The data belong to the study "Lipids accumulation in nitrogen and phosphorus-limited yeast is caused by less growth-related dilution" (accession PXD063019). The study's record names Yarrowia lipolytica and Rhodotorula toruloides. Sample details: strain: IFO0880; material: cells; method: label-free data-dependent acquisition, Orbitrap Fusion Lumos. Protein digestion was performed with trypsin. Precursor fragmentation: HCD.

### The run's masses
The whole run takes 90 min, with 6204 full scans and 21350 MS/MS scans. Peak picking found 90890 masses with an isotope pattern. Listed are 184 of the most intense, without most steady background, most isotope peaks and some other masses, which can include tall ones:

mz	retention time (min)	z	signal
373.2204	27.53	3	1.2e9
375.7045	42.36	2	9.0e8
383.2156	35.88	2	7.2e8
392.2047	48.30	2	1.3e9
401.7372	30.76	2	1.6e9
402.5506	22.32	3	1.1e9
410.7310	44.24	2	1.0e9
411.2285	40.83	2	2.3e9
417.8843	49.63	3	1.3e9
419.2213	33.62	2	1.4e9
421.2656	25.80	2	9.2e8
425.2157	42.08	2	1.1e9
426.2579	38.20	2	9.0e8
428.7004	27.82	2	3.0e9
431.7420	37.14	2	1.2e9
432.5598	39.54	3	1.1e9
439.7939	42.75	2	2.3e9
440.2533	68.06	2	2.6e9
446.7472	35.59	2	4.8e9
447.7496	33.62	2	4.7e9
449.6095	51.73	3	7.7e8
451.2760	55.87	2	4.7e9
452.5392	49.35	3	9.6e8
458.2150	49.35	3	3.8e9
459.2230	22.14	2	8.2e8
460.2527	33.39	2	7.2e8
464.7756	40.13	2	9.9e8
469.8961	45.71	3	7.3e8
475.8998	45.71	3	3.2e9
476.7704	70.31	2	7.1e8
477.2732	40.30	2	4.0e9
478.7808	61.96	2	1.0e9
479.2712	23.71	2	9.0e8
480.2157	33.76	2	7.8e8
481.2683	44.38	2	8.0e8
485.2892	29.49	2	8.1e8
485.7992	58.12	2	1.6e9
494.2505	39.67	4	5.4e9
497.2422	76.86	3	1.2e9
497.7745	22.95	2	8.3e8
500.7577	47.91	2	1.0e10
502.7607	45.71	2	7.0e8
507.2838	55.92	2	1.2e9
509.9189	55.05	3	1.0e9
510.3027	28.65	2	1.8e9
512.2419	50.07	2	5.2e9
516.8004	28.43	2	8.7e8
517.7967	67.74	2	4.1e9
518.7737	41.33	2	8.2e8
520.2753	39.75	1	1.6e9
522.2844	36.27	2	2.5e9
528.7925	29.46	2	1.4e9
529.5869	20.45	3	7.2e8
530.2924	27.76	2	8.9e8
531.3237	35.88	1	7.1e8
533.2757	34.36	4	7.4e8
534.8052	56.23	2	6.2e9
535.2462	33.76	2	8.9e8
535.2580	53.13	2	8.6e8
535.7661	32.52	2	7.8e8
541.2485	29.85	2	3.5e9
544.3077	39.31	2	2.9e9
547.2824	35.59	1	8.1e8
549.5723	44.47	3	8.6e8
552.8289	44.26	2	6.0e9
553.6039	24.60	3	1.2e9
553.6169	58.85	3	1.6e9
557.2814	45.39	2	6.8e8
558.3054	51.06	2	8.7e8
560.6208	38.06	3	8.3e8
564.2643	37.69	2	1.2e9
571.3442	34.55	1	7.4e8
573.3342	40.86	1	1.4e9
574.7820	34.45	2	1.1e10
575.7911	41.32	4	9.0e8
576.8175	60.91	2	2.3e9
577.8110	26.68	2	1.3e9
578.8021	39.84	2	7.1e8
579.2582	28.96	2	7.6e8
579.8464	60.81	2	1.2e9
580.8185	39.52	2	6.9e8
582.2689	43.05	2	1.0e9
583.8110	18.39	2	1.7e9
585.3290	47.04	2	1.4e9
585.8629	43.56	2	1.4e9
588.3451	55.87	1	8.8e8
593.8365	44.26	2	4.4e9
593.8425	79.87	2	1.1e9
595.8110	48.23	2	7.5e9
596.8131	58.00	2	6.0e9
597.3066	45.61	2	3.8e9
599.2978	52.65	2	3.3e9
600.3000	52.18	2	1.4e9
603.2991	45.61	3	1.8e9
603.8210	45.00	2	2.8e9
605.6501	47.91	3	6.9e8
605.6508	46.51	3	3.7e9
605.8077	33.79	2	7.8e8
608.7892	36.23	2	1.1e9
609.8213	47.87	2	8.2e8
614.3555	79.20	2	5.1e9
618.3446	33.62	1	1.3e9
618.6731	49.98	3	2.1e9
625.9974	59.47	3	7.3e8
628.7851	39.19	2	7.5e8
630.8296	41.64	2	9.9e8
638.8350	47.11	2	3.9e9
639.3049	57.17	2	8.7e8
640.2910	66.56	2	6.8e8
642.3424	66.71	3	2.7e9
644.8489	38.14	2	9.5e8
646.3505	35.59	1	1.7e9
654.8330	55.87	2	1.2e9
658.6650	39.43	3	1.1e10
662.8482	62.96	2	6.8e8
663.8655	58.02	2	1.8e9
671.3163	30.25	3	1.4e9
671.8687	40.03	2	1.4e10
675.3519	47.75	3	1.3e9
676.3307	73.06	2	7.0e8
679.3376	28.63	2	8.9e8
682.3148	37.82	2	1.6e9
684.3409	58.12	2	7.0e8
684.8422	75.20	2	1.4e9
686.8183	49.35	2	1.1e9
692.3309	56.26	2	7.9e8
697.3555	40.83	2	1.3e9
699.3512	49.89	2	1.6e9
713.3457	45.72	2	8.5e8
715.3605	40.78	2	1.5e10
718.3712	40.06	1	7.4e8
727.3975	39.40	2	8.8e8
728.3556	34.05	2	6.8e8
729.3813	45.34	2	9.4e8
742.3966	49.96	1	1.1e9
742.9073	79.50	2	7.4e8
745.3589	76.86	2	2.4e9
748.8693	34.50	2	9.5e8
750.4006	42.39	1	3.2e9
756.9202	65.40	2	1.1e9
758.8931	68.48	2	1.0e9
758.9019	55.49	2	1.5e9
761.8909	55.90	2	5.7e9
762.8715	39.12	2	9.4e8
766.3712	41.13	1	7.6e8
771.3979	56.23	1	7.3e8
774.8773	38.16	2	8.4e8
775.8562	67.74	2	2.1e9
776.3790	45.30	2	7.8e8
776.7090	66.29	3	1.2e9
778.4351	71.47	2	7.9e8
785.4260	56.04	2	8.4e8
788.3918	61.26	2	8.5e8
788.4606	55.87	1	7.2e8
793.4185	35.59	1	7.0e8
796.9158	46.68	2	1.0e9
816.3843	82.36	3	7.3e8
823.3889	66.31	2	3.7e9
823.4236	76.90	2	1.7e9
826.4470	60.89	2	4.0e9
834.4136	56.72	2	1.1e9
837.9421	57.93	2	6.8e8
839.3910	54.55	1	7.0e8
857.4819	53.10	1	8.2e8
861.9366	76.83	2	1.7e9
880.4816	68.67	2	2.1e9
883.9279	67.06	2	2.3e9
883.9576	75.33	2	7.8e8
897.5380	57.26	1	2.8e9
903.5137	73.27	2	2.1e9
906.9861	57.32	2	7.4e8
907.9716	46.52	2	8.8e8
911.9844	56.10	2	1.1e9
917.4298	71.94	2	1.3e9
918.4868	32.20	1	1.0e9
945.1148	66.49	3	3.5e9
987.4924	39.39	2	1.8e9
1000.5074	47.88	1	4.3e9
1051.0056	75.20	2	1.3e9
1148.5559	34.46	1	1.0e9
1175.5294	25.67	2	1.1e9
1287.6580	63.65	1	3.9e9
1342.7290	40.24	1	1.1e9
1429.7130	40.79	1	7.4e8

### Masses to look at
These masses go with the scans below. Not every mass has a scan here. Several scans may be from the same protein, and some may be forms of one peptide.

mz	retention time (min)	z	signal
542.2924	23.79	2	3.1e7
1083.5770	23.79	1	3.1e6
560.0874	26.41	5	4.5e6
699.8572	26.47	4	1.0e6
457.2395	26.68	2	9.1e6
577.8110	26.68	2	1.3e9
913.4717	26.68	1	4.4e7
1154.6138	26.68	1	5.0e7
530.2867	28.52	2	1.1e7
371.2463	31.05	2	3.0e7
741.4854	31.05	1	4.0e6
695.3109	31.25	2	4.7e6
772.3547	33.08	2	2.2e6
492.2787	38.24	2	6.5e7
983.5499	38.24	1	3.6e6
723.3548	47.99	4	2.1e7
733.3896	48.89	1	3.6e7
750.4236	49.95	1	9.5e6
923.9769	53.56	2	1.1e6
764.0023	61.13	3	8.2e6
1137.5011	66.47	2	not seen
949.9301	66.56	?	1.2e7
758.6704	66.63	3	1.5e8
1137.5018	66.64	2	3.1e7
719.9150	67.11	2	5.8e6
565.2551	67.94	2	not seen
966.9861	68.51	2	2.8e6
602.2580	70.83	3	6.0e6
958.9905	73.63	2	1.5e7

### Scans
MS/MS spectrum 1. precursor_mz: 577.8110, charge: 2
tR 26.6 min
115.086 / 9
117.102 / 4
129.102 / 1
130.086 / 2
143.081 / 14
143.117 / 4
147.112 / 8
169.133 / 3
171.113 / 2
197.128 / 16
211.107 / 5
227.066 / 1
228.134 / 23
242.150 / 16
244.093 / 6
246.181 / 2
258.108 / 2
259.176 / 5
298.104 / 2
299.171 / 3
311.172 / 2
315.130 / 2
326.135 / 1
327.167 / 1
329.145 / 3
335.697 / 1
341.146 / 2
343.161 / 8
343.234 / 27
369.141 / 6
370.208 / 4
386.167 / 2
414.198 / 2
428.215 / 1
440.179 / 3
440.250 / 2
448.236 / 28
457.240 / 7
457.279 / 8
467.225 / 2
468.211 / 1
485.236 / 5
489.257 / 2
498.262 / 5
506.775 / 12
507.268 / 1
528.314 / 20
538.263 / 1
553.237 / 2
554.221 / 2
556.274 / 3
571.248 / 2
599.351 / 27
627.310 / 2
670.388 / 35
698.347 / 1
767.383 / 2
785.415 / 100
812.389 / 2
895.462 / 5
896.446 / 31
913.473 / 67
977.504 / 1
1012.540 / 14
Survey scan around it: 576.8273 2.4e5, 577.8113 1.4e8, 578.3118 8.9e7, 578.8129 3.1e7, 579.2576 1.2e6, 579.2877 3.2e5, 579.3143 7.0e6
Call: AAVQDAAANPVK
Est. probability: 99%
Source protein: NADH dehydrogenase [ubiquinone] flavoprotein 1, mitochondrial (RHTO0S_08e07998g, A0A061B1W3)
Assigned peaks: a2+ (115.09), y1-H2O+ (129.10), y1-NH3+ (130.09), b2+ (143.08), AV-CO internal (143.12), y1+ (147.11), PV-CO internal (169.13), AV internal (171.11), PV internal (197.13), VQ internal (228.13), b3+ (242.15), QD internal (244.09), y2+ (246.18), DAA internal (258.11), AVQ internal (299.17), NPV internal (311.17), QDA internal (315.13), DAAA internal (329.15), y7++ (335.70), VQD internal (343.16), y3+ (343.23), b4+ (370.21), QDAA internal (386.17), AVQD internal (414.20), y4-NH3+ (440.25), y9-H2O++ (448.24), y9++ (457.24), y4+ (457.28), b5-H2O+ (467.23), b5-NH3+ (468.21), b5+ (485.24), y10-NH3++ (498.26), y10++ (506.78), y5+ (528.31), b6-H2O+ (538.26), b6+ (556.27), y6+ (599.35), b7+ (627.31), y7+ (670.39), b8+ (698.35), y8+ (785.42), b9+ (812.39), y9-H2O+ (895.46), y9-NH3+ (896.45), y9+ (913.47), y10+ (1012.54)

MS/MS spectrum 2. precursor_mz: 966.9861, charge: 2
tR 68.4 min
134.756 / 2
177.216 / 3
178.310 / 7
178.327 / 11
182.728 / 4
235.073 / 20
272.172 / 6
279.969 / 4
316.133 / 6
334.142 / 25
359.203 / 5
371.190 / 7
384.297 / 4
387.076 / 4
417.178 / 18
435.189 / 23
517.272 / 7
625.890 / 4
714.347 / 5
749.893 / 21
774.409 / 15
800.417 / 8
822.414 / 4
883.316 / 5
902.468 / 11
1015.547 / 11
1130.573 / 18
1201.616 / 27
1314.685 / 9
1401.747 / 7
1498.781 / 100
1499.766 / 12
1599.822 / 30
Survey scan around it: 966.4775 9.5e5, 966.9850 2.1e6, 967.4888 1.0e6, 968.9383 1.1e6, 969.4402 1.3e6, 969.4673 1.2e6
Call: M[Oxidation]SVTPSLADLQGSLGTSPR
Est. probability: 99%
Source protein: BY PROTMAP: gi|472587362|gb|EMS24861.1| cellular morphogenesis-related protein [Rhodosporidium toruloides NP11] gi|647401291|emb|CDR47422.1| RHTO0S14e03532g1_1 [Rhodosporidium toruloides] (FGENESH: predicted gene_2.645, A0A0K3CAP3)
Assigned peaks: b2+ (235.07), y2+ (272.17), b3-H2O+ (316.13), b3+ (334.14), y3+ (359.20), b4-CH4SO+ (371.19), b4-H2O+ (417.18), b4+ (435.19), y5+ (517.27), b7-H2O+ (714.35), y15++ (749.89), y8+ (774.41), y16++ (800.42), y9+ (902.47), y10+ (1015.55), y11+ (1130.57), y12+ (1201.62), y13+ (1314.69), y14+ (1401.75), y15+ (1498.78), y16+ (1599.82)

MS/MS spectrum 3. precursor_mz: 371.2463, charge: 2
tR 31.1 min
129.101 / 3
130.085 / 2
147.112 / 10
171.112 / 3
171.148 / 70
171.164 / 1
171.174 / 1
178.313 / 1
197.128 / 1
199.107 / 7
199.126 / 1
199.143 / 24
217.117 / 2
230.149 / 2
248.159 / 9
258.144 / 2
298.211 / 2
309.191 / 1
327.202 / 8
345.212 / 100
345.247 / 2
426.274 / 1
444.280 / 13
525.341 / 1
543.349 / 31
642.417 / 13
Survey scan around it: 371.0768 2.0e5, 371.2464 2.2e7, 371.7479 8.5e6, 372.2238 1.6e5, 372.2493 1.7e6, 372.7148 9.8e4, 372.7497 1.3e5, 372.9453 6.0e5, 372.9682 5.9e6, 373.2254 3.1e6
Call: VVVVPTK
Est. probability: 99%
Source protein: FGENESH: predicted gene_2.461 protein (FGENESH: predicted gene_2.461, A0A0K3CE27)
Assigned peaks: y1-H2O+ (129.10), y1-NH3+ (130.09), y1+ (147.11), PT-CO internal (171.11), a2+ (171.15), VP internal (197.13), PT internal (199.11), b2+ (199.14), y2-H2O+ (230.15), y2+ (248.16), b3+ (298.21), y3-H2O+ (327.20), y3+ (345.21), y4-H2O+ (426.27), y4+ (444.28), y5-H2O+ (525.34), y5+ (543.35), y6+ (642.42)

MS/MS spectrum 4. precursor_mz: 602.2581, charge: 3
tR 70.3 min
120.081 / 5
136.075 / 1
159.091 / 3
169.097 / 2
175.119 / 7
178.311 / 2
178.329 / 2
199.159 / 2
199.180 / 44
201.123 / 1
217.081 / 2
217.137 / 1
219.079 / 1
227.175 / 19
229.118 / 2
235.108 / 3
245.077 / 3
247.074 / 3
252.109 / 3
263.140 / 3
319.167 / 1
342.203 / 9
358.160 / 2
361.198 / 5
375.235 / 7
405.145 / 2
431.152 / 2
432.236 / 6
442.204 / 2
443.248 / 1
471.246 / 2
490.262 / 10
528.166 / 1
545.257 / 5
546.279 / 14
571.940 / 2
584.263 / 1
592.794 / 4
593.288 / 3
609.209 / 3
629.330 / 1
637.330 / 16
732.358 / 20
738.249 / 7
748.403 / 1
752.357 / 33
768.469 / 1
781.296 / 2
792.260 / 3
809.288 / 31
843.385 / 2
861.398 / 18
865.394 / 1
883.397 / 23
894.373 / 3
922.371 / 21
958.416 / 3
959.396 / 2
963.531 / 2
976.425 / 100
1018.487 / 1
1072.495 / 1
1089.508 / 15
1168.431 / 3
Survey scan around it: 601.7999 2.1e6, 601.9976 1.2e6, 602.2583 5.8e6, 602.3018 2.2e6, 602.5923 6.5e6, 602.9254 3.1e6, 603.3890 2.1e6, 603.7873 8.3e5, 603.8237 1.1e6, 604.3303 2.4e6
Call: NHC[Nethylmaleimide]EEALMDFDSLR
Est. probability: 99%
Source protein: NADH dehydrogenase [ubiquinone] flavoprotein 1, mitochondrial (RHTO0S_08e07998g, A0A061B1W3)
Assigned peaks: immonium F (120.08), y1+ (175.12), b2+ (252.11), y5++ (319.17), y3+ (375.24), b6++ (405.15), y7++ (442.20), y4+ (490.26), b4+ (609.21), y5+ (637.33), b5+ (738.25), y6+ (752.36), a6+ (781.30), b6-NH3+ (792.26), b6+ (809.29), y7-H2O+ (865.39), y7+ (883.40), a7+ (894.37), b7+ (922.37), b9+ (1168.43)
Further peaks fit a co-eluting peptide: LLDEWNAWR [z=2] - b2+ (227.18), b3+ (342.20), y2+ (361.20), y3+ (432.24), b4+ (471.25), y4+ (546.28), y5+ (732.36), y6+ (861.40), y7+ (976.43), y8+ (1089.51)

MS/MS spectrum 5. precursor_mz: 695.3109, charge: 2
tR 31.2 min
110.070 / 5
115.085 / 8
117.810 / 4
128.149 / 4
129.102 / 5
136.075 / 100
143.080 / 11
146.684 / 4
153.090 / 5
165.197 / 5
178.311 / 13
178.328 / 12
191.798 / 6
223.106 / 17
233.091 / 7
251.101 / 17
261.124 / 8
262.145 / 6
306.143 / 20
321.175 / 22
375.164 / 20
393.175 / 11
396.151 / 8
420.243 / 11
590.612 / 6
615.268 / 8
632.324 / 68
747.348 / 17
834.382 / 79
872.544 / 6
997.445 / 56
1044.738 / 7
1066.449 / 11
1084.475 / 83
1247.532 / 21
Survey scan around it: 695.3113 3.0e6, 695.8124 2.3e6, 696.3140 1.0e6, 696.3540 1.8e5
Call: AAYSYSDPDVSSK
Est. probability: 99%
Source protein: FGENESH: predicted gene_2.461 protein (FGENESH: predicted gene_2.461, A0A0K3CE27)
Assigned peaks: a2+ (115.09), y1-H2O+ (129.10), immonium Y (136.08), b2+ (143.08), YS-CO internal (223.11), YS-H2O internal (233.09), YS internal (251.10), b3+ (306.14), y3+ (321.18), b4-H2O+ (375.16), b4+ (393.18), y4+ (420.24), y11-H2O++ (615.27), y6+ (632.32), y7+ (747.35), y8+ (834.38), y9+ (997.45), y10+ (1084.48), y11+ (1247.53)

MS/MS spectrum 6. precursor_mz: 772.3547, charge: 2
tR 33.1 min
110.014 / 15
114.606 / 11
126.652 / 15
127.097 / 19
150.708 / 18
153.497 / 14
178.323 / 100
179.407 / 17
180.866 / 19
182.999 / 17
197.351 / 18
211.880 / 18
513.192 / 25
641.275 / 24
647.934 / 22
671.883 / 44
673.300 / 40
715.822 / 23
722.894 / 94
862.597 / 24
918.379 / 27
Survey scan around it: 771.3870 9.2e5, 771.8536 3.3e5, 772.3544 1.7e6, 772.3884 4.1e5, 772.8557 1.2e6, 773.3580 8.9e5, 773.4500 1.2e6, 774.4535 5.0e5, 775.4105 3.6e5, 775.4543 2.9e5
Call: no peptide assigned

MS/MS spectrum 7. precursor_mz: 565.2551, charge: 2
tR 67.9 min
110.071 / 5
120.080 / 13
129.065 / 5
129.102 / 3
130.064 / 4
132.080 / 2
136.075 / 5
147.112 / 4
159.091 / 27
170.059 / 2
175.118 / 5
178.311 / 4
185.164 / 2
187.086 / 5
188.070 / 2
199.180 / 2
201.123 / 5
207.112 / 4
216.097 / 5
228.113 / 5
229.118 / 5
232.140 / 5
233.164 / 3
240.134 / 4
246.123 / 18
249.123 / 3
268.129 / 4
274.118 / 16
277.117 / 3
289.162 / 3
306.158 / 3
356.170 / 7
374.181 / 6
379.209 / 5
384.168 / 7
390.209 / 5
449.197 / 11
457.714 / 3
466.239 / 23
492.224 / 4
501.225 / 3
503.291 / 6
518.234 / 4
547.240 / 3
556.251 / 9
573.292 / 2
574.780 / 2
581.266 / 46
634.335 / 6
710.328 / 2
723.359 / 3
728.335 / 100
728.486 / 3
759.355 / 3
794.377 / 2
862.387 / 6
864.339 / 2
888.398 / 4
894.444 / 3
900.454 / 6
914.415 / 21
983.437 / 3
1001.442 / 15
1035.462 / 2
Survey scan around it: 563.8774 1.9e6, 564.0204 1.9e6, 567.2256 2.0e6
Call: GASWFN[Deamidated]SFGR
Est. probability: 99%
Source protein: NADH dehydrogenase [ubiquinone] flavoprotein 1, mitochondrial (RHTO0S_08e07998g, A0A061B1W3)
Assigned peaks: immonium F (120.08), b2+ (129.07), immonium W (159.09), y1+ (175.12), b3+ (216.10), y2+ (232.14), SW-CO internal (246.12), SW internal (274.12), y3+ (379.21), b4-H2O+ (384.17), y7-NH3++ (449.20), y7++ (457.71), y4+ (466.24), y8-H2O++ (492.22), y8++ (501.23), p-H2O++ (556.25), y5+ (581.27), y6-H2O+ (710.33), y6+ (728.34), y7+ (914.42), y8-H2O+ (983.44), y8+ (1001.44)

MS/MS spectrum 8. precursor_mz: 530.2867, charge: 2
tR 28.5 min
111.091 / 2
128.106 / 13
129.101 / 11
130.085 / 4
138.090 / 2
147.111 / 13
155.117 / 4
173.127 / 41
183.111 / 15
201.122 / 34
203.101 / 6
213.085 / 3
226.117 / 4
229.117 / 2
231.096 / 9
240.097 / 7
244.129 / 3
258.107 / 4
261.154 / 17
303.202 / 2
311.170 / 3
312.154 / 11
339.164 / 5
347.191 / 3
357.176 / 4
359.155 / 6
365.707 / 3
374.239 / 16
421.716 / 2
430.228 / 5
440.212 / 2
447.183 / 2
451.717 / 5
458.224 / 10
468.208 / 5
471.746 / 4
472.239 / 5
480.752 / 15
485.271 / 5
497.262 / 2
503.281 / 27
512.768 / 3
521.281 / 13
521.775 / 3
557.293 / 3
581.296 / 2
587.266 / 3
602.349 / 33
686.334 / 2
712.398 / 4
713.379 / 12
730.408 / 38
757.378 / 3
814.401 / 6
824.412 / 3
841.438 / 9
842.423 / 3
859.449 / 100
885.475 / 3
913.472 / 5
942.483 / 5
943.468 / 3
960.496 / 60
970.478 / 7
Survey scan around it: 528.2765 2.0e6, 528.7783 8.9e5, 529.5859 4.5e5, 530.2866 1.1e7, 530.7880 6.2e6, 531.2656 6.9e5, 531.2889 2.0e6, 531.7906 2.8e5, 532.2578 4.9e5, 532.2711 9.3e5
Call: VTEQDLVQK
Est. probability: 40%
Also possible: TVEQDLVQK (30%)
Assigned peaks, assuming the first: y1-H2O+ (129.10), y1-NH3+ (130.09), y1+ (147.11), a2+ (173.13), b2-H2O+ (183.11), b2+ (201.12), TE-CO internal (203.10), TE-H2O internal (213.09), DL internal (229.12), TE internal (231.10), EQ-H2O internal (240.10), EQ internal (258.11), b3-H2O+ (312.15), QDL internal (357.18), TEQ internal (359.16), y6++ (365.71), y3+ (374.24), y7-NH3++ (421.72), y7++ (430.23), b4-H2O+ (440.21), b4+ (458.22), y8-H2O++ (471.75), y8-NH3++ (472.24), y8++ (480.75), p-H2O++ (521.28), p-NH3++ (521.78), y5+ (602.35), b6+ (686.33), y6-H2O+ (712.40), y6-NH3+ (713.38), y6+ (730.41), y7-H2O+ (841.44), y7-NH3+ (842.42), y7+ (859.45), y8-H2O+ (942.48), y8-NH3+ (943.47), y8+ (960.50)

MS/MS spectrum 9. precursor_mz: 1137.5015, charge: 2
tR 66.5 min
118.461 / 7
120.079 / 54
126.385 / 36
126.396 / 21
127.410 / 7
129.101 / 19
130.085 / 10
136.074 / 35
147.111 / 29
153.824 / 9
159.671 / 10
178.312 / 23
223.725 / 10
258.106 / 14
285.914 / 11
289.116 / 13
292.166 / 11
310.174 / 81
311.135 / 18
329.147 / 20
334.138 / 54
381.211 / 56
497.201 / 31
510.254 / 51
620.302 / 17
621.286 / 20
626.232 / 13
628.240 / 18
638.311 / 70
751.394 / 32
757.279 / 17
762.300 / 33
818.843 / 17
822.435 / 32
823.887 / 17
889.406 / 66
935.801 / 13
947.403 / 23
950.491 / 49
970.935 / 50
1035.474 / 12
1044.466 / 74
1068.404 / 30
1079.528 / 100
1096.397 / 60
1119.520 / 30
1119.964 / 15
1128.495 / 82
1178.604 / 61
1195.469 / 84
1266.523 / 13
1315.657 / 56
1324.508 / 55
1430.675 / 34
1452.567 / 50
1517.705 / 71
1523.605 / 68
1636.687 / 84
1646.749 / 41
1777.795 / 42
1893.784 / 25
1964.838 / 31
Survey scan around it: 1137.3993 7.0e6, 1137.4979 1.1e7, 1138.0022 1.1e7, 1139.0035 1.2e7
Call: GEFYMESDHVEQAIQEAYK
Est. probability: 99%
Source protein: NADH dehydrogenase [ubiquinone] flavoprotein 1, mitochondrial (RHTO0S_08e07998g, A0A061B1W3)
Assigned peaks: immonium F (120.08), y1-H2O+ (129.10), y1-NH3+ (130.09), immonium Y (136.07), y1+ (147.11), EQ internal (258.11), y2-H2O+ (292.17), y2+ (310.17), FY internal (311.14), b3+ (334.14), y3+ (381.21), b4+ (497.20), y4+ (510.25), y5-H2O+ (620.30), y5-NH3+ (621.29), b5+ (628.24), y5+ (638.31), y6+ (751.39), b6+ (757.28), b13++ (762.30), b14++ (818.84), y7+ (822.44), y14++ (823.89), y15++ (889.41), b16++ (947.40), y8+ (950.49), y16++ (970.94), y17-H2O++ (1035.47), y17++ (1044.47), a9+ (1068.40), y9+ (1079.53), b9+ (1096.40), p-H2O++ (1128.50), y10+ (1178.60), b10+ (1195.47), y11+ (1315.66), b11+ (1324.51), y12+ (1430.68), b12+ (1452.57), y13+ (1517.71), b13+ (1523.61), b14+ (1636.69), y14+ (1646.75), y15+ (1777.80), b16+ (1893.78), b17+ (1964.84)

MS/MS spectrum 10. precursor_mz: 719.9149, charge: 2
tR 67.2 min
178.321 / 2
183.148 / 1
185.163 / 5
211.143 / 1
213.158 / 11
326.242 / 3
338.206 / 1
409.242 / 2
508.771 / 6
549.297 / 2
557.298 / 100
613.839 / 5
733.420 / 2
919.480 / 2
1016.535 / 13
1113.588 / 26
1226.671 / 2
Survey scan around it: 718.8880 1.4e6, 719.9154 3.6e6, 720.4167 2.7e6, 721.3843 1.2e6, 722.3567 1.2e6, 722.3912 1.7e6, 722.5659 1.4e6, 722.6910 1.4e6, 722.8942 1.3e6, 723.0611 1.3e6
Call: VLLPPGEAISSSLR
Est. probability: 90%
Source protein: Uncharacterized protein (FGENESH: predicted gene_10.15, A0A0K3CKW0)
Assigned peaks: LP-CO internal (183.15), a2+ (185.16), LP internal (211.14), b2+ (213.16), b3+ (326.24), y10++ (508.77), y5+ (549.30), y11++ (557.30), y12++ (613.84), y7+ (733.42), y9+ (919.48), y10+ (1016.54), y11+ (1113.59), y12+ (1226.67)

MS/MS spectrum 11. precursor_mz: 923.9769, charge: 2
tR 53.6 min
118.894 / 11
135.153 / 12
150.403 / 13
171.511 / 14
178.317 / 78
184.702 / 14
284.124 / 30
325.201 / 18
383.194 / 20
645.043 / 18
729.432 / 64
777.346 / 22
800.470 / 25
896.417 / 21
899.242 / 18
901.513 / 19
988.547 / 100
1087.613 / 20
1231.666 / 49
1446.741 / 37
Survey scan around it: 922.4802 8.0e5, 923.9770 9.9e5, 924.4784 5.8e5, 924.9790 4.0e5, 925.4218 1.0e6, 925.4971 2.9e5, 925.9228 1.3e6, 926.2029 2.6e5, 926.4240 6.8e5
Call: DVSVNTGSVSTAPSSALVR
Est. probability: 90%
Source protein: Ribosomal RNA-processing protein 43 (FGENESH: predicted gene_8.339, A0A0K3CI26)
Assigned peaks: b3-H2O+ (284.12), b4-H2O+ (383.19), y7+ (729.43), y8+ (800.47), y9+ (901.51), y10+ (988.55), y11+ (1087.61), y13+ (1231.67), y15+ (1446.74)

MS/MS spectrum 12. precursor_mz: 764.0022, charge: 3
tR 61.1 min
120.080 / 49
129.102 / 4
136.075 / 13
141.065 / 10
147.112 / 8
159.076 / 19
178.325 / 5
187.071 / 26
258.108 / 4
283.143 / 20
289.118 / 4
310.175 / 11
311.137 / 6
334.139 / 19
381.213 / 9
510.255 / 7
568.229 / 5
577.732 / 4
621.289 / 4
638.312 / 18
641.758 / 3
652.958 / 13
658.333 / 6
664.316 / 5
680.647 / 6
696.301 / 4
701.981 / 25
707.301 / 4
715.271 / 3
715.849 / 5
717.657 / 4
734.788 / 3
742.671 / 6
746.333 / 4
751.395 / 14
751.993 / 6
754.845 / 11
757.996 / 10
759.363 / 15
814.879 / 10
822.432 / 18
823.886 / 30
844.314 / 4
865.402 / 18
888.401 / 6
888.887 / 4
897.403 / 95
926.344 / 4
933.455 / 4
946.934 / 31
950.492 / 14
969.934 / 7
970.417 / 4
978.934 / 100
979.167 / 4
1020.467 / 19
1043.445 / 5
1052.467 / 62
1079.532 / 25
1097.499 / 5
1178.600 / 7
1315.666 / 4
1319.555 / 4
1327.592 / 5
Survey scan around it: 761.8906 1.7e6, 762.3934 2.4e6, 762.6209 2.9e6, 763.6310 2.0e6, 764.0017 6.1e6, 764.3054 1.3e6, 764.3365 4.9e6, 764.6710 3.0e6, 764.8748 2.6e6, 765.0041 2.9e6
Compared with scan 9, this peptide measures about 16.00 Da heavier. Recurring here: that scan's y5+, y6+, y7+, y8+, y9+, y10+, y11+ and y14++. Shifted by that mass, divided by the ion's charge: that scan's y15++ to 897.40, y16++ to 978.93, y17++ to 1052.47.
Call: GEFYM[Oxidation]ESDHVEQAIQEAYK
Est. probability: 99%
Source protein: NADH dehydrogenase [ubiquinone] flavoprotein 1, mitochondrial (RHTO0S_08e07998g, A0A061B1W3)
Assigned peaks: immonium F (120.08), y1-H2O+ (129.10), immonium Y (136.08), y1+ (147.11), a2+ (159.08), b2+ (187.07), EQ internal (258.11), FY-CO internal (283.14), y2+ (310.18), FY internal (311.14), b3+ (334.14), y3+ (381.21), y4+ (510.26), y5-NH3+ (621.29), y5+ (638.31), y16+++ (652.96), y11++ (658.33), y17+++ (701.98), y12++ (715.85), b12++ (734.79), p-CH4SO+++ (742.67), y6+ (751.40), p-H2O+++ (758.00), y13++ (759.36), y14-H2O++ (814.88), y7+ (822.43), y14++ (823.89), y15-CH4SO++ (865.40), y15-H2O++ (888.40), y15-NH3++ (888.89), y15++ (897.40), y16-CH4SO++ (946.93), y8+ (950.49), y16-H2O++ (969.93), y16-NH3++ (970.42), y16++ (978.93), y17-CH4SO++ (1020.47), y17++ (1052.47), y9+ (1079.53), y10+ (1178.60), y11+ (1315.67)

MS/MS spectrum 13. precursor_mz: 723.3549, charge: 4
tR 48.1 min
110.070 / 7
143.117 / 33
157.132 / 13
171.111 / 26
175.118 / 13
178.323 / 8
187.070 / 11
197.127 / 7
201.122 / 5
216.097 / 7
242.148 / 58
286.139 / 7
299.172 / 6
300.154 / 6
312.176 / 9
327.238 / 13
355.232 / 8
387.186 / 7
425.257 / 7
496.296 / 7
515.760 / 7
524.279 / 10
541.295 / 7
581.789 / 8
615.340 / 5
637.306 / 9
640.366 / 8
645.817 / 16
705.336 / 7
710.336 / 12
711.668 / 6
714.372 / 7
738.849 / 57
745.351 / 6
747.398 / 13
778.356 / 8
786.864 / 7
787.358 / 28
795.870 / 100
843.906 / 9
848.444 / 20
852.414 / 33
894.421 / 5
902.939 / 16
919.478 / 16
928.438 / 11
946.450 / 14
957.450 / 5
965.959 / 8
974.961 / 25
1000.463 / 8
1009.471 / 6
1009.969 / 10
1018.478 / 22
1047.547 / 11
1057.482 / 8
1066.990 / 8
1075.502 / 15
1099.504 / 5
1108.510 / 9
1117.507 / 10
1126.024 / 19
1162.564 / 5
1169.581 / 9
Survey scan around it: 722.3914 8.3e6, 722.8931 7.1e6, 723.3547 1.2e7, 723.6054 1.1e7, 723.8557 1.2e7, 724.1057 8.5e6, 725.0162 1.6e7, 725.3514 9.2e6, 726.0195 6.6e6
Call: GLAIGEVTNSGSTLNGEQDQATGGHALHR
Est. probability: 99%
Source protein: BY PROTMAP: gi|472587362|gb|EMS24861.1| cellular morphogenesis-related protein [Rhodosporidium toruloides NP11] gi|647401291|emb|CDR47422.1| RHTO0S14e03532g1_1 [Rhodosporidium toruloides] (FGENESH: predicted gene_2.645, A0A0K3CAP3)
Assigned peaks: immonium H (110.07), a2+ (143.12), b2+ (171.11), y1+ (175.12), GE internal (187.07), VT internal (201.12), TN internal (216.10), b3+ (242.15), GEV internal (286.14), IGE internal (300.15), y2+ (312.18), a4+ (327.24), b4+ (355.23), GEVT internal (387.19), y3+ (425.26), y4+ (496.30), y10-NH3++ (515.76), y10++ (524.28), b6+ (541.30), y11++ (581.79), y12-NH3++ (637.31), b7+ (640.37), y12++ (645.82), y13++ (710.34), y14++ (738.85), y7+ (747.40), y15-H2O++ (786.86), y15-NH3++ (787.36), y15++ (795.87), y16-NH3++ (843.91), y8+ (848.44), y16++ (852.41), y17-NH3++ (894.42), y17++ (902.94), y9+ (919.48), y18++ (946.45), y19-H2O++ (965.96), y19++ (974.96), y20-H2O++ (1009.47), y20-NH3++ (1009.97), y20++ (1018.48), y10+ (1047.55), y21-NH3++ (1066.99), y21++ (1075.50), y22-NH3++ (1117.51), y22++ (1126.02), y11+ (1162.56), b13-H2O+ (1169.58)

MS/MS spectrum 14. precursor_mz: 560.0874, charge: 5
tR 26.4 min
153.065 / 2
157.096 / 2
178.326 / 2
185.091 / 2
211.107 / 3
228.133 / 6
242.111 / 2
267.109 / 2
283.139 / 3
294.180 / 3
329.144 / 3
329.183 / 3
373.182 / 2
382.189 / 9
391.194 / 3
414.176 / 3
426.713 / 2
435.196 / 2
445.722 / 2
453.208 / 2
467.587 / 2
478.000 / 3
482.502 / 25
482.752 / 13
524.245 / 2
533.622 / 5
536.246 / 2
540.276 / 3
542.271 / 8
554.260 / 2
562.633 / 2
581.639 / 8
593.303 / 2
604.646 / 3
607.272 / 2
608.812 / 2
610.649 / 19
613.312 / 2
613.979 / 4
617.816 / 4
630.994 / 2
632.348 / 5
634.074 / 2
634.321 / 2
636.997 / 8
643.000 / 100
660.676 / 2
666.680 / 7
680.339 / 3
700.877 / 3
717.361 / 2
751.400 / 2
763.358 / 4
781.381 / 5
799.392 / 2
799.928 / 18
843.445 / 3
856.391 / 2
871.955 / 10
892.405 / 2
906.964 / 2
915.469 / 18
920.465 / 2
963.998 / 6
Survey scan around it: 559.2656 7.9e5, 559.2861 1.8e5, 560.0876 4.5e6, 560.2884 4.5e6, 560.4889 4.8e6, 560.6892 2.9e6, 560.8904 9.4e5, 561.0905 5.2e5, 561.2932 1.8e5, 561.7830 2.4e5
Call: VQTPGGASTAPSGSPTHSTVNRHPISPR
Est. probability: 90%
Source protein: BY PROTMAP: gi|472587362|gb|EMS24861.1| cellular morphogenesis-related protein [Rhodosporidium toruloides NP11] gi|647401291|emb|CDR47422.1| RHTO0S14e03532g1_1 [Rhodosporidium toruloides] (FGENESH: predicted gene_2.645, A0A0K3CAP3)
Assigned peaks: PS-CO internal (157.10), PS internal (185.09), b2-NH3+ (211.11), b2+ (228.13), PSG internal (242.11), PGGA internal (283.14), PSGS internal (329.14), b3+ (329.18), y12+++ (467.59), PTHST internal (524.25), y14+++ (533.62), b6+ (540.28), y15+++ (562.63), y16+++ (581.64), b7-H2O+ (593.30), y17+++ (610.65), y11++ (632.35), y18+++ (643.00), y19+++ (666.68), b8-H2O+ (680.34), y12++ (700.88), y13++ (751.40), b9-H2O+ (781.38), b9+ (799.39), y14++ (799.93), y15++ (843.45), y16++ (871.96), y17-NH3++ (906.96), y17++ (915.47), y18++ (964.00)

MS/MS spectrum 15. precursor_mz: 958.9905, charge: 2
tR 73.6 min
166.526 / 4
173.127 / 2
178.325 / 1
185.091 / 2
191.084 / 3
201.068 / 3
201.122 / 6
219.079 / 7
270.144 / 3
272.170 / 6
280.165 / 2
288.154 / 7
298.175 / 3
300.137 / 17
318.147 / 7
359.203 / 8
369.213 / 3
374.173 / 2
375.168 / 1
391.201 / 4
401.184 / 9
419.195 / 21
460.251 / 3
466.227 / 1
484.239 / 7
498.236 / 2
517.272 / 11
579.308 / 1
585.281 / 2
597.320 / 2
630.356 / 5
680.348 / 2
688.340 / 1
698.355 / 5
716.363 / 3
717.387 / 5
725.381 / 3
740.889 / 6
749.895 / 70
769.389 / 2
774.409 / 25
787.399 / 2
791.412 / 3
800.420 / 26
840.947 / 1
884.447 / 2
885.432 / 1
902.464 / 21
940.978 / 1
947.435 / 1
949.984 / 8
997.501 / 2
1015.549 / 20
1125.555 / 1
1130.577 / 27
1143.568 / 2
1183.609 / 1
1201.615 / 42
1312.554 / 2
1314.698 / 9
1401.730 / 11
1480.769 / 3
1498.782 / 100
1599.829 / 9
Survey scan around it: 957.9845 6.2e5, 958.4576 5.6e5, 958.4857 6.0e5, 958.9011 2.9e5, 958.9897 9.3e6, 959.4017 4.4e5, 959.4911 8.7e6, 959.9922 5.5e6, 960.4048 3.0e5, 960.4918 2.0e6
Relative to scan 2, this peptide measures about 15.99 Da lighter. Shared peaks include that scan's y11+, y12+, y13+, y14+, y15+, y15++, y16+ and y16++. Moved by the same mass: that scan's b2+ to 219.08, b3+ to 318.15, b4+ to 419.20.
Call: MSVTPSLADLQGSLGTSPR
Est. probability: 99%
Source protein: BY PROTMAP: gi|472587362|gb|EMS24861.1| cellular morphogenesis-related protein [Rhodosporidium toruloides NP11] gi|647401291|emb|CDR47422.1| RHTO0S14e03532g1_1 [Rhodosporidium toruloides] (FGENESH: predicted gene_2.645, A0A0K3CAP3)
Assigned peaks: VT-CO internal (173.13), PS internal (185.09), a2+ (191.08), b2-H2O+ (201.07), VT internal (201.12), b2+ (219.08), SVT-H2O internal (270.14), y2+ (272.17), VTP-H2O internal (280.17), SVT internal (288.15), VTP internal (298.18), b3-H2O+ (300.14), b3+ (318.15), y3+ (359.20), PSLA internal (369.21), a4+ (391.20), b4-H2O+ (401.18), b4+ (419.20), y4+ (460.25), PSLAD internal (484.24), b5-H2O+ (498.24), y5+ (517.27), PSLADL internal (597.32), y6+ (630.36), b7-H2O+ (698.36), b7+ (716.36), y7+ (717.39), y15-H2O++ (740.89), y15++ (749.90), b8-H2O+ (769.39), y8+ (774.41), b8+ (787.40), y16-H2O++ (791.41), y16++ (800.42), y17-H2O++ (840.95), y9-NH3+ (885.43), y9+ (902.46), p-H2O++ (949.98), b10-H2O+ (997.50), y10+ (1015.55), b11-H2O+ (1125.56), y11+ (1130.58), b11+ (1143.57), y12-H2O+ (1183.61), y12+ (1201.62), y13+ (1314.70), y14+ (1401.73), y15-H2O+ (1480.77), y15+ (1498.78), y16+ (1599.83)

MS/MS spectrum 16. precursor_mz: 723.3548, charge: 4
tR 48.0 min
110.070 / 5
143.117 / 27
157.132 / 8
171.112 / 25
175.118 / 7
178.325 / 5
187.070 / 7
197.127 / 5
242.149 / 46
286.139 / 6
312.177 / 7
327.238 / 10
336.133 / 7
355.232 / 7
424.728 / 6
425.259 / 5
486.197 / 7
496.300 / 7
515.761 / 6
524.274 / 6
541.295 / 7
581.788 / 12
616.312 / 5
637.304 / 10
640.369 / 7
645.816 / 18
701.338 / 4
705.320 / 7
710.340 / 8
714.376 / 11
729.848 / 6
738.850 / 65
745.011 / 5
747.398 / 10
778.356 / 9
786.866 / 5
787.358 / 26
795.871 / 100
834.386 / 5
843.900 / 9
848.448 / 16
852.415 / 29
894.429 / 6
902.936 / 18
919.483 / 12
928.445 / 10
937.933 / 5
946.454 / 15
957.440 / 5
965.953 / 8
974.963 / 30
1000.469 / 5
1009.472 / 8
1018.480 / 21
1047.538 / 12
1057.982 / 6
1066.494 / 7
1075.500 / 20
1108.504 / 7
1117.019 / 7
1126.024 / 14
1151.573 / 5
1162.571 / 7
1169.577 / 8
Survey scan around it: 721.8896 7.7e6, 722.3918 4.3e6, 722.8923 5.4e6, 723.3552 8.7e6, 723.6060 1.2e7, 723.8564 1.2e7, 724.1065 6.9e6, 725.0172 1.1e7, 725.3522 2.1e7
Same precursor as scan 13 and at about the same time. Shared peaks include scan 13's y15++, y16++, y17++, y18++, y19++, y20++, y21++ and y22++.
Call: GLAIGEVTNSGSTLNGEQDQATGGHALHR
Est. probability: 99%
Source protein: BY PROTMAP: gi|472587362|gb|EMS24861.1| cellular morphogenesis-related protein [Rhodosporidium toruloides NP11] gi|647401291|emb|CDR47422.1| RHTO0S14e03532g1_1 [Rhodosporidium toruloides] (FGENESH: predicted gene_2.645, A0A0K3CAP3)
Assigned peaks: immonium H (110.07), a2+ (143.12), b2+ (171.11), y1+ (175.12), GE internal (187.07), b3+ (242.15), GEV internal (286.14), y2+ (312.18), a4+ (327.24), b4+ (355.23), y8++ (424.73), y3+ (425.26), y4+ (496.30), y10-NH3++ (515.76), y10++ (524.27), b6+ (541.30), y11++ (581.79), y12-NH3++ (637.30), b7+ (640.37), y12++ (645.82), y13-H2O++ (701.34), y13++ (710.34), y14-H2O++ (729.85), y14++ (738.85), y7+ (747.40), y15-H2O++ (786.87), y15-NH3++ (787.36), y15++ (795.87), y16-NH3++ (843.90), y8+ (848.45), y16++ (852.42), y17-NH3++ (894.43), y17++ (902.94), y9+ (919.48), y18-NH3++ (937.93), y18++ (946.45), y19-H2O++ (965.95), y19++ (974.96), y20-H2O++ (1009.47), y20++ (1018.48), y10+ (1047.54), y21-H2O++ (1066.49), y21++ (1075.50), y22-H2O++ (1117.02), y22++ (1126.02), y11+ (1162.57), b13-H2O+ (1169.58)

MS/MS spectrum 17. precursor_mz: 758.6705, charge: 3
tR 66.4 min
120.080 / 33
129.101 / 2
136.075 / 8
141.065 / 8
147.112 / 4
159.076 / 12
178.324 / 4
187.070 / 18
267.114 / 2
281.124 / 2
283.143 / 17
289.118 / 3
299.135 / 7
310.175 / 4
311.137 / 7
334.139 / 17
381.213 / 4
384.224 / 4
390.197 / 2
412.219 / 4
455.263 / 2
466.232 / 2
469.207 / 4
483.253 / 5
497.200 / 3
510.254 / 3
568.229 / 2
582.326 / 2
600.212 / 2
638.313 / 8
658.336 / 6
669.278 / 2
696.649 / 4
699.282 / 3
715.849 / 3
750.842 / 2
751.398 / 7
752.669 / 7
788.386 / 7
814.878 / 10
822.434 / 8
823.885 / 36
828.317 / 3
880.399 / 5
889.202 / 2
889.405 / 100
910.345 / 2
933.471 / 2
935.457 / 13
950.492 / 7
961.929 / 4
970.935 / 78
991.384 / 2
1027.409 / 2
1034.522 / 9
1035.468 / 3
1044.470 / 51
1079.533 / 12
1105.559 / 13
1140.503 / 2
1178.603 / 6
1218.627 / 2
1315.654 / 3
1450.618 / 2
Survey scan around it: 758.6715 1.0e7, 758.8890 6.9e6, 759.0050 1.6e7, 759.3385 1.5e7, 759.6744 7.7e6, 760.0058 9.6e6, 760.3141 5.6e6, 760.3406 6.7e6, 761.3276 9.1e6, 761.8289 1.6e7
The same neutral mass as scan 9, in a different charge state and at about the same time. Recurring here: scan 9's y8+, y9+, y10+, y11+, y14++, y15++, y16++ and y17++.
Call: GEFYMESDHVEQAIQEAYK
Est. probability: 99%
Source protein: NADH dehydrogenase [ubiquinone] flavoprotein 1, mitochondrial (RHTO0S_08e07998g, A0A061B1W3)
Assigned peaks: immonium F (120.08), y1-H2O+ (129.10), immonium Y (136.08), y1+ (147.11), a2+ (159.08), b2+ (187.07), FY-CO internal (283.14), y2+ (310.18), FY internal (311.14), b3+ (334.14), y3+ (381.21), a4+ (469.21), b4+ (497.20), y4+ (510.25), y5+ (638.31), y11++ (658.34), y17+++ (696.65), y12++ (715.85), y6+ (751.40), p-H2O+++ (752.67), y14-H2O++ (814.88), y7+ (822.43), y14++ (823.89), y15-H2O++ (880.40), y15++ (889.41), y8-NH3+ (933.47), y8+ (950.49), y16-H2O++ (961.93), y16++ (970.94), y17-H2O++ (1035.47), y17++ (1044.47), y9+ (1079.53), y10+ (1178.60), y11+ (1315.65)

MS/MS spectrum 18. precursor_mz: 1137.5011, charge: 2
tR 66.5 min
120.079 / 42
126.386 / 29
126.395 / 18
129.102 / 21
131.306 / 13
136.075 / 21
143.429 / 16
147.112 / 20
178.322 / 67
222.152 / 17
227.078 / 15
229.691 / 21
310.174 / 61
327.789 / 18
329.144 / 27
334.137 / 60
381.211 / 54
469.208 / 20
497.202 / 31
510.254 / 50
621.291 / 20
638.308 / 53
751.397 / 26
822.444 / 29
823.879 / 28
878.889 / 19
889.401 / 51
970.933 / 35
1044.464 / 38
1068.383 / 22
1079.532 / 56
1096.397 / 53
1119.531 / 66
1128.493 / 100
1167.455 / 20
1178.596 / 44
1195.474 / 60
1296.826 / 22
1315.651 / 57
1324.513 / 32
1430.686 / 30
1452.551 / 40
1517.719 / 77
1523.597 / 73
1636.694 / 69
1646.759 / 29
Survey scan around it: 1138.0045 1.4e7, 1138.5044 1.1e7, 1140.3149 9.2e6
Same precursor as scan 9 and at about the same time. Recurring here: that scan's y11+, y12+, y13+, y14+, y14++, y15++, y16++ and y17++.
Call: GEFYMESDHVEQAIQEAYK
Est. probability: 99%
Source protein: NADH dehydrogenase [ubiquinone] flavoprotein 1, mitochondrial (RHTO0S_08e07998g, A0A061B1W3)
Assigned peaks: immonium F (120.08), y1-H2O+ (129.10), immonium Y (136.08), y1+ (147.11), y2+ (310.17), EQA internal (329.14), b3+ (334.14), y3+ (381.21), a4+ (469.21), b4+ (497.20), y4+ (510.25), y5-NH3+ (621.29), y5+ (638.31), y6+ (751.40), y7+ (822.44), y14++ (823.88), y15++ (889.40), y16++ (970.93), y17++ (1044.46), y9+ (1079.53), b9+ (1096.40), p-H2O++ (1128.49), y10+ (1178.60), b10+ (1195.47), y11+ (1315.65), b11+ (1324.51), y12+ (1430.69), b12+ (1452.55), y13+ (1517.72), b13+ (1523.60), b14+ (1636.69), y14+ (1646.76)

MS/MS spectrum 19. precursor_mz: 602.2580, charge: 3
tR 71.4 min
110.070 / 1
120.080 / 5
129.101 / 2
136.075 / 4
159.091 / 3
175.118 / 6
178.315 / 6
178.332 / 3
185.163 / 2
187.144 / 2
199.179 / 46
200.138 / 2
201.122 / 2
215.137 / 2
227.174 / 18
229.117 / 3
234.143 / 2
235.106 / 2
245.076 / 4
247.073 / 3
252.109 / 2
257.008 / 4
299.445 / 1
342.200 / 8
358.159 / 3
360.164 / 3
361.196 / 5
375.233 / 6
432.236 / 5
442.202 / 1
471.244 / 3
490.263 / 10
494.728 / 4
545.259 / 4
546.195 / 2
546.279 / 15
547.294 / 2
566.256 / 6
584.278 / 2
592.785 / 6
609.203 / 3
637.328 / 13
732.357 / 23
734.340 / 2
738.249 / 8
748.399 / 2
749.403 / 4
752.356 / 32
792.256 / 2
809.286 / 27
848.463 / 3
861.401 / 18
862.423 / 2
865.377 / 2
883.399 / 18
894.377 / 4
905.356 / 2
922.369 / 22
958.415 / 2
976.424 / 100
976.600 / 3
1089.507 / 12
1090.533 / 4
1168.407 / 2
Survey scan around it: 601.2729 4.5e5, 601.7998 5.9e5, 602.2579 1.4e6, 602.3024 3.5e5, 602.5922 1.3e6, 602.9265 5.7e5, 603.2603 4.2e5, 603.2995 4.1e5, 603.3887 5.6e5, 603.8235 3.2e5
The same precursor as scan 4. Recurring here: that scan's b7+, y1+, y3+, y4+, y5+, y6+, y7+ and y7++.
Call: NHC[Nethylmaleimide]EEALMDFDSLR
Est. probability: 99%
Source protein: NADH dehydrogenase [ubiquinone] flavoprotein 1, mitochondrial (RHTO0S_08e07998g, A0A061B1W3)
Assigned peaks: immonium H (110.07), immonium F (120.08), y1+ (175.12), b2+ (252.11), y3+ (375.23), y7++ (442.20), y4+ (490.26), b4+ (609.20), y5+ (637.33), y6-H2O+ (734.34), b5+ (738.25), y6+ (752.36), b6-NH3+ (792.26), b6+ (809.29), y7-H2O+ (865.38), y7+ (883.40), a7+ (894.38), b7-NH3+ (905.36), b7+ (922.37)

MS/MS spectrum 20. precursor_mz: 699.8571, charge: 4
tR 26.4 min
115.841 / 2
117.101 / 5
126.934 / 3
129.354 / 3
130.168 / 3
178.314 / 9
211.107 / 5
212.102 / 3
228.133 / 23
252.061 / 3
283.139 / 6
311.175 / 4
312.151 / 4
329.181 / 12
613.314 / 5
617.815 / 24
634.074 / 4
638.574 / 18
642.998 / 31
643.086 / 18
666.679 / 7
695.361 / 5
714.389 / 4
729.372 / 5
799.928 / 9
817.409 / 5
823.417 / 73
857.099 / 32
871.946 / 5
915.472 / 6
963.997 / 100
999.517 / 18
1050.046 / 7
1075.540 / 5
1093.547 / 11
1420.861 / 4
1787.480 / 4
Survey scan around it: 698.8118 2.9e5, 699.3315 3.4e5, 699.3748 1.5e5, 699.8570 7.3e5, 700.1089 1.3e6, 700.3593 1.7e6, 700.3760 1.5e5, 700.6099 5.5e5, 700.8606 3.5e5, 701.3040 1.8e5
The same neutral mass as scan 14, at another charge and at about the same time. Shared peaks include scan 14's b2+, b3+, y14++, y16++, y17++, y18++, y18+++ and y19+++.
Call: VQTPGGASTAPSGSPTHSTVNRHPISPR
Est. probability: 90%
Source protein: BY PROTMAP: gi|472587362|gb|EMS24861.1| cellular morphogenesis-related protein [Rhodosporidium toruloides NP11] gi|647401291|emb|CDR47422.1| RHTO0S14e03532g1_1 [Rhodosporidium toruloides] (FGENESH: predicted gene_2.645, A0A0K3CAP3)
Assigned peaks: b2-NH3+ (211.11), PGG internal (212.10), b2+ (228.13), PGGA internal (283.14), b3+ (329.18), y25++++ (617.82), y18+++ (643.00), y19+++ (666.68), p-H2O++++ (695.36), y21+++ (729.37), y14++ (799.93), y25+++ (823.42), y26+++ (857.10), y16++ (871.95), y17++ (915.47), y18++ (964.00), y19++ (999.52), y20++ (1050.05), y21++ (1093.55)

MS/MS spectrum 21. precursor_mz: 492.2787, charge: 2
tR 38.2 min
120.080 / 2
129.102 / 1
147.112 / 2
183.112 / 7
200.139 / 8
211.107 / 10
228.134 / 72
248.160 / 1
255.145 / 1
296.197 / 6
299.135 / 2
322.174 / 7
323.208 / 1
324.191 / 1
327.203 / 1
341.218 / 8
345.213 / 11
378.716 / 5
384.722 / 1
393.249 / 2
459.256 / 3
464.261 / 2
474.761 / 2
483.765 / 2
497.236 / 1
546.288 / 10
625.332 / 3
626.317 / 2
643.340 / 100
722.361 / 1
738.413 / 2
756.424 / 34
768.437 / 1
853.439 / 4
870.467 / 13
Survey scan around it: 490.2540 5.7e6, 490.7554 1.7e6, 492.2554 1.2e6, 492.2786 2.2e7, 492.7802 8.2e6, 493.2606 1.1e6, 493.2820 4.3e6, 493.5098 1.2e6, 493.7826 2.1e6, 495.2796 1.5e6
Call: LNLPSNPTK
Est. probability: 99%
Source protein: FGENESH: predicted gene_2.461 protein (FGENESH: predicted gene_2.461, A0A0K3CE27)
Assigned peaks: y1-H2O+ (129.10), y1+ (147.11), a2+ (200.14), b2-NH3+ (211.11), b2+ (228.13), y2+ (248.16), PSN internal (299.14), y6++ (322.17), b3-H2O+ (323.21), b3-NH3+ (324.19), y3-H2O+ (327.20), b3+ (341.22), y3+ (345.21), y7++ (378.72), y4+ (459.26), p-NH3++ (483.77), PSNPT internal (497.24), y5+ (546.29), y6-H2O+ (625.33), y6-NH3+ (626.32), y6+ (643.34), y7-H2O+ (738.41), y7+ (756.42), y8-NH3+ (853.44), y8+ (870.47)

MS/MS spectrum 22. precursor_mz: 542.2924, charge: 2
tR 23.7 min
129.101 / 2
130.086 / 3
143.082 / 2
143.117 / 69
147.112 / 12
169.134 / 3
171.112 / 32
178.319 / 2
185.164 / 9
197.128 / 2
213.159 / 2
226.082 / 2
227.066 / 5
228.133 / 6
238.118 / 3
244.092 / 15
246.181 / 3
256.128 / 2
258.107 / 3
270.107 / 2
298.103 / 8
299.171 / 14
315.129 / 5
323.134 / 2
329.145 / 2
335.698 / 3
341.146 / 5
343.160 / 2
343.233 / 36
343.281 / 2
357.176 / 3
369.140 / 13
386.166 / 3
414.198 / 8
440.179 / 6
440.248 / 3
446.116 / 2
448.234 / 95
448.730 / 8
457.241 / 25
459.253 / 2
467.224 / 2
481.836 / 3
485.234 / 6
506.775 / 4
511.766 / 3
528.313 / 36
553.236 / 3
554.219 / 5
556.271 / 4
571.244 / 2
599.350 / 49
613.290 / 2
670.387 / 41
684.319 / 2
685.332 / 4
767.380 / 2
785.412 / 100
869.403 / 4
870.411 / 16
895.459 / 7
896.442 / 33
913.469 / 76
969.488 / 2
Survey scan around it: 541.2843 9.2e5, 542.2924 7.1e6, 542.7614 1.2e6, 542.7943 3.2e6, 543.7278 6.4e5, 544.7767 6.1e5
Against scan 1, this peptide measures about 71.04 Da lighter. Recurring here: scan 1's y5+, y6+, y7+, y7++, y8+, y9+, y9++ and y10++. Shifted by that mass: that scan's b3+ to 171.11 (b2+ here), b4+ to 299.17 (b3+ here), b5+ to 414.20 (b4+ here), b6+ to 485.23 (b5+ here), b7+ to 556.27 (b6+ here).
Call: AVQDAAANPVK
Est. probability: 99%
Source protein: NADH dehydrogenase [ubiquinone] flavoprotein 1, mitochondrial (RHTO0S_08e07998g, A0A061B1W3)
Assigned peaks: y1-H2O+ (129.10), y1-NH3+ (130.09), AA internal (143.08), a2+ (143.12), y1+ (147.11), PV-CO internal (169.13), b2+ (171.11), PV internal (197.13), VQ internal (228.13), QD internal (244.09), y2+ (246.18), DAA internal (258.11), b3+ (299.17), QDA internal (315.13), DAAA internal (329.15), y7++ (335.70), VQD internal (343.16), y3+ (343.23), QDAA internal (386.17), b4+ (414.20), y4-NH3+ (440.25), y9-H2O++ (448.23), y9-NH3++ (448.73), y9++ (457.24), b5-H2O+ (467.22), b5+ (485.23), y10++ (506.78), y5+ (528.31), b6+ (556.27), y6+ (599.35), y7+ (670.39), y8+ (785.41), y9-H2O+ (895.46), y9-NH3+ (896.44), y9+ (913.47)

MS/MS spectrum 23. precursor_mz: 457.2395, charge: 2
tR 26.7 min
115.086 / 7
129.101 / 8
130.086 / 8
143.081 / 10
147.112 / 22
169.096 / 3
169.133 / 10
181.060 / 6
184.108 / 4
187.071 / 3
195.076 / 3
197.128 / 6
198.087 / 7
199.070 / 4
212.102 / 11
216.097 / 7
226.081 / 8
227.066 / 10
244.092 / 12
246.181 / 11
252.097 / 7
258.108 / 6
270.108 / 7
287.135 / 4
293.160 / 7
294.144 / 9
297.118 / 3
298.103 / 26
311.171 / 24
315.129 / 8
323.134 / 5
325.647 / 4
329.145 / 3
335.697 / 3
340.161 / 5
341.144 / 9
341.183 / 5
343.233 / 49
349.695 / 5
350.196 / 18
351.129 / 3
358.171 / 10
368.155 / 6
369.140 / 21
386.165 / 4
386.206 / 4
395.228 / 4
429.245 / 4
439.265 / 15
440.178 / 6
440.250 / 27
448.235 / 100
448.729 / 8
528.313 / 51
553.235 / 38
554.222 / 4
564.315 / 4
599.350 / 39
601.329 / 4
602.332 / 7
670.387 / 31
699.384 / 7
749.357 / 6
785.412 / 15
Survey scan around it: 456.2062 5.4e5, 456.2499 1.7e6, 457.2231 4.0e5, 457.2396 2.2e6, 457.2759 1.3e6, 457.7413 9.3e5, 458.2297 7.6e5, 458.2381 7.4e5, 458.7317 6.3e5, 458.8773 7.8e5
Relative to scan 22, the neutral mass is about 170.11 Da lighter. Shared peaks include that scan's y1+, y2+, y3+, y5+, y6+, y7+, y7++ and y8+. Moved by the same mass: that scan's b4+ to 244.09 (b2+ here), b5+ to 315.13 (b3+ here), b6+ to 386.17 (b4+ here).
Call: QDAAANPVK
Est. probability: 99%
Source protein: NADH dehydrogenase [ubiquinone] flavoprotein 1, mitochondrial (RHTO0S_08e07998g, A0A061B1W3)
Assigned peaks: AA-CO internal (115.09), y1-H2O+ (129.10), y1-NH3+ (130.09), AA internal (143.08), y1+ (147.11), PV-CO internal (169.13), NP-CO internal (184.11), DA internal (187.07), PV internal (197.13), NP internal (212.10), a2+ (216.10), b2-H2O+ (226.08), b2-NH3+ (227.07), b2+ (244.09), y2+ (246.18), DAA internal (258.11), a3+ (287.14), b3-H2O+ (297.12), b3-NH3+ (298.10), NPV internal (311.17), b3+ (315.13), DAAA internal (329.15), y7++ (335.70), y3+ (343.23), a4+ (358.17), b4-H2O+ (368.16), b4-NH3+ (369.14), b4+ (386.17), y4-H2O+ (439.27), b5-NH3+ (440.18), y4-NH3+ (440.25), p-H2O++ (448.24), p-NH3++ (448.73), y5+ (528.31), b6-H2O+ (553.24), b6-NH3+ (554.22), y6+ (599.35), y7+ (670.39), b8-H2O+ (749.36), y8+ (785.41)

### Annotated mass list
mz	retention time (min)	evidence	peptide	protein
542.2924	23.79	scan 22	AVQDAAANPVK	NADH dehydrogenase [ubiquinone] flavoprotein 1, mitochondrial (A0A061B1W3)
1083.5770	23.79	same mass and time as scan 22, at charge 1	AVQDAAANPVK	NADH dehydrogenase [ubiquinone] flavoprotein 1, mitochondrial (A0A061B1W3)
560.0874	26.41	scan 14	VQTPGGASTAPSGSPTHSTVNRHPISPR	BY PROTMAP: gi|472587362|gb|EMS24861.1| cellular morphogenesis-related protein [Rhodosporidium toruloides NP11] gi|647401291|emb|CDR47422.1| RHTO0S14e03532g1_1 [Rhodosporidium toruloides] (A0A0K3CAP3)
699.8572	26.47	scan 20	VQTPGGASTAPSGSPTHSTVNRHPISPR	BY PROTMAP: gi|472587362|gb|EMS24861.1| cellular morphogenesis-related protein [Rhodosporidium toruloides NP11] gi|647401291|emb|CDR47422.1| RHTO0S14e03532g1_1 [Rhodosporidium toruloides] (A0A0K3CAP3)
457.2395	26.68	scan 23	QDAAANPVK	NADH dehydrogenase [ubiquinone] flavoprotein 1, mitochondrial (A0A061B1W3)
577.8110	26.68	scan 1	AAVQDAAANPVK	NADH dehydrogenase [ubiquinone] flavoprotein 1, mitochondrial (A0A061B1W3)
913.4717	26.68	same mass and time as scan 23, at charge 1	QDAAANPVK	NADH dehydrogenase [ubiquinone] flavoprotein 1, mitochondrial (A0A061B1W3)
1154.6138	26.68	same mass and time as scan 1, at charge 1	AAVQDAAANPVK	NADH dehydrogenase [ubiquinone] flavoprotein 1, mitochondrial (A0A061B1W3)
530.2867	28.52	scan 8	VTEQDLVQK (only a guess)	-
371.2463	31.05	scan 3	VVVVPTK	FGENESH: predicted gene_2.461 protein (A0A0K3CE27)
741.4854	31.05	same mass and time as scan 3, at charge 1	VVVVPTK	FGENESH: predicted gene_2.461 protein (A0A0K3CE27)
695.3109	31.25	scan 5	AAYSYSDPDVSSK	FGENESH: predicted gene_2.461 protein (A0A0K3CE27)
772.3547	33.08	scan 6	unassigned	-
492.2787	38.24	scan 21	LNLPSNPTK	FGENESH: predicted gene_2.461 protein (A0A0K3CE27)
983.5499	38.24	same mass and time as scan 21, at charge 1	LNLPSNPTK	FGENESH: predicted gene_2.461 protein (A0A0K3CE27)
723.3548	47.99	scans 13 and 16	GLAIGEVTNSGSTLNGEQDQATGGHALHR	BY PROTMAP: gi|472587362|gb|EMS24861.1| cellular morphogenesis-related protein [Rhodosporidium toruloides NP11] gi|647401291|emb|CDR47422.1| RHTO0S14e03532g1_1 [Rhodosporidium toruloides] (A0A0K3CAP3)
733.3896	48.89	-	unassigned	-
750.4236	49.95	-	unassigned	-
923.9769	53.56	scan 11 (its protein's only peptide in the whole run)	DVSVNTGSVSTAPSSALVR	Ribosomal RNA-processing protein 43 (A0A0K3CI26) (rests on one peptide)
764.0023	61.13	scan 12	GEFYM[Oxidation]ESDHVEQAIQEAYK	NADH dehydrogenase [ubiquinone] flavoprotein 1, mitochondrial (A0A061B1W3)
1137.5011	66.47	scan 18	GEFYMESDHVEQAIQEAYK	NADH dehydrogenase [ubiquinone] flavoprotein 1, mitochondrial (A0A061B1W3)
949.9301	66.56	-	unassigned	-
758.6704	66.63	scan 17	GEFYMESDHVEQAIQEAYK	NADH dehydrogenase [ubiquinone] flavoprotein 1, mitochondrial (A0A061B1W3)
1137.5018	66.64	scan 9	GEFYMESDHVEQAIQEAYK	NADH dehydrogenase [ubiquinone] flavoprotein 1, mitochondrial (A0A061B1W3)
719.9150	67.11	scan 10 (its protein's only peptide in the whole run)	VLLPPGEAISSSLR	Uncharacterized protein (A0A0K3CKW0) (rests on one peptide)
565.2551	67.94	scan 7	GASWFN[Deamidated]SFGR	NADH dehydrogenase [ubiquinone] flavoprotein 1, mitochondrial (A0A061B1W3)
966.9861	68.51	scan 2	M[Oxidation]SVTPSLADLQGSLGTSPR	BY PROTMAP: gi|472587362|gb|EMS24861.1| cellular morphogenesis-related protein [Rhodosporidium toruloides NP11] gi|647401291|emb|CDR47422.1| RHTO0S14e03532g1_1 [Rhodosporidium toruloides] (A0A0K3CAP3)
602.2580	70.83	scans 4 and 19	NHC[Nethylmaleimide]EEALMDFDSLR	NADH dehydrogenase [ubiquinone] flavoprotein 1, mitochondrial (A0A061B1W3)
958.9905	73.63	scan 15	MSVTPSLADLQGSLGTSPR	BY PROTMAP: gi|472587362|gb|EMS24861.1| cellular morphogenesis-related protein [Rhodosporidium toruloides NP11] gi|647401291|emb|CDR47422.1| RHTO0S14e03532g1_1 [Rhodosporidium toruloides] (A0A0K3CAP3)

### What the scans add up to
- Scans 1, 4, 7, 9, 12, 17, 18, 19, 22 and 23: 6 peptides of NADH dehydrogenase [ubiquinone] flavoprotein 1, mitochondrial (RHTO0S_08e07998g, A0A061B1W3). These scans cover residues 34-45, 178-196, 276-285 and 348-361 of its 517 residues.
- Scans 2, 13, 14, 15, 16 and 20: 3 peptides of BY PROTMAP: gi|472587362|gb|EMS24861.1| cellular morphogenesis-related protein [Rhodosporidium toruloides NP11] gi|647401291|emb|CDR47422.1| RHTO0S14e03532g1_1 [Rhodosporidium toruloides] (FGENESH: predicted gene_2.645, A0A0K3CAP3). These scans cover residues 628-655, 710-738 and 997-1015 of its 1095 residues.
- Scans 3, 5 and 21: 3 peptides of FGENESH: predicted gene_2.461 protein (FGENESH: predicted gene_2.461, A0A0K3CE27). These scans cover residues 4-10, 144-152 and 200-212 of its 352 residues.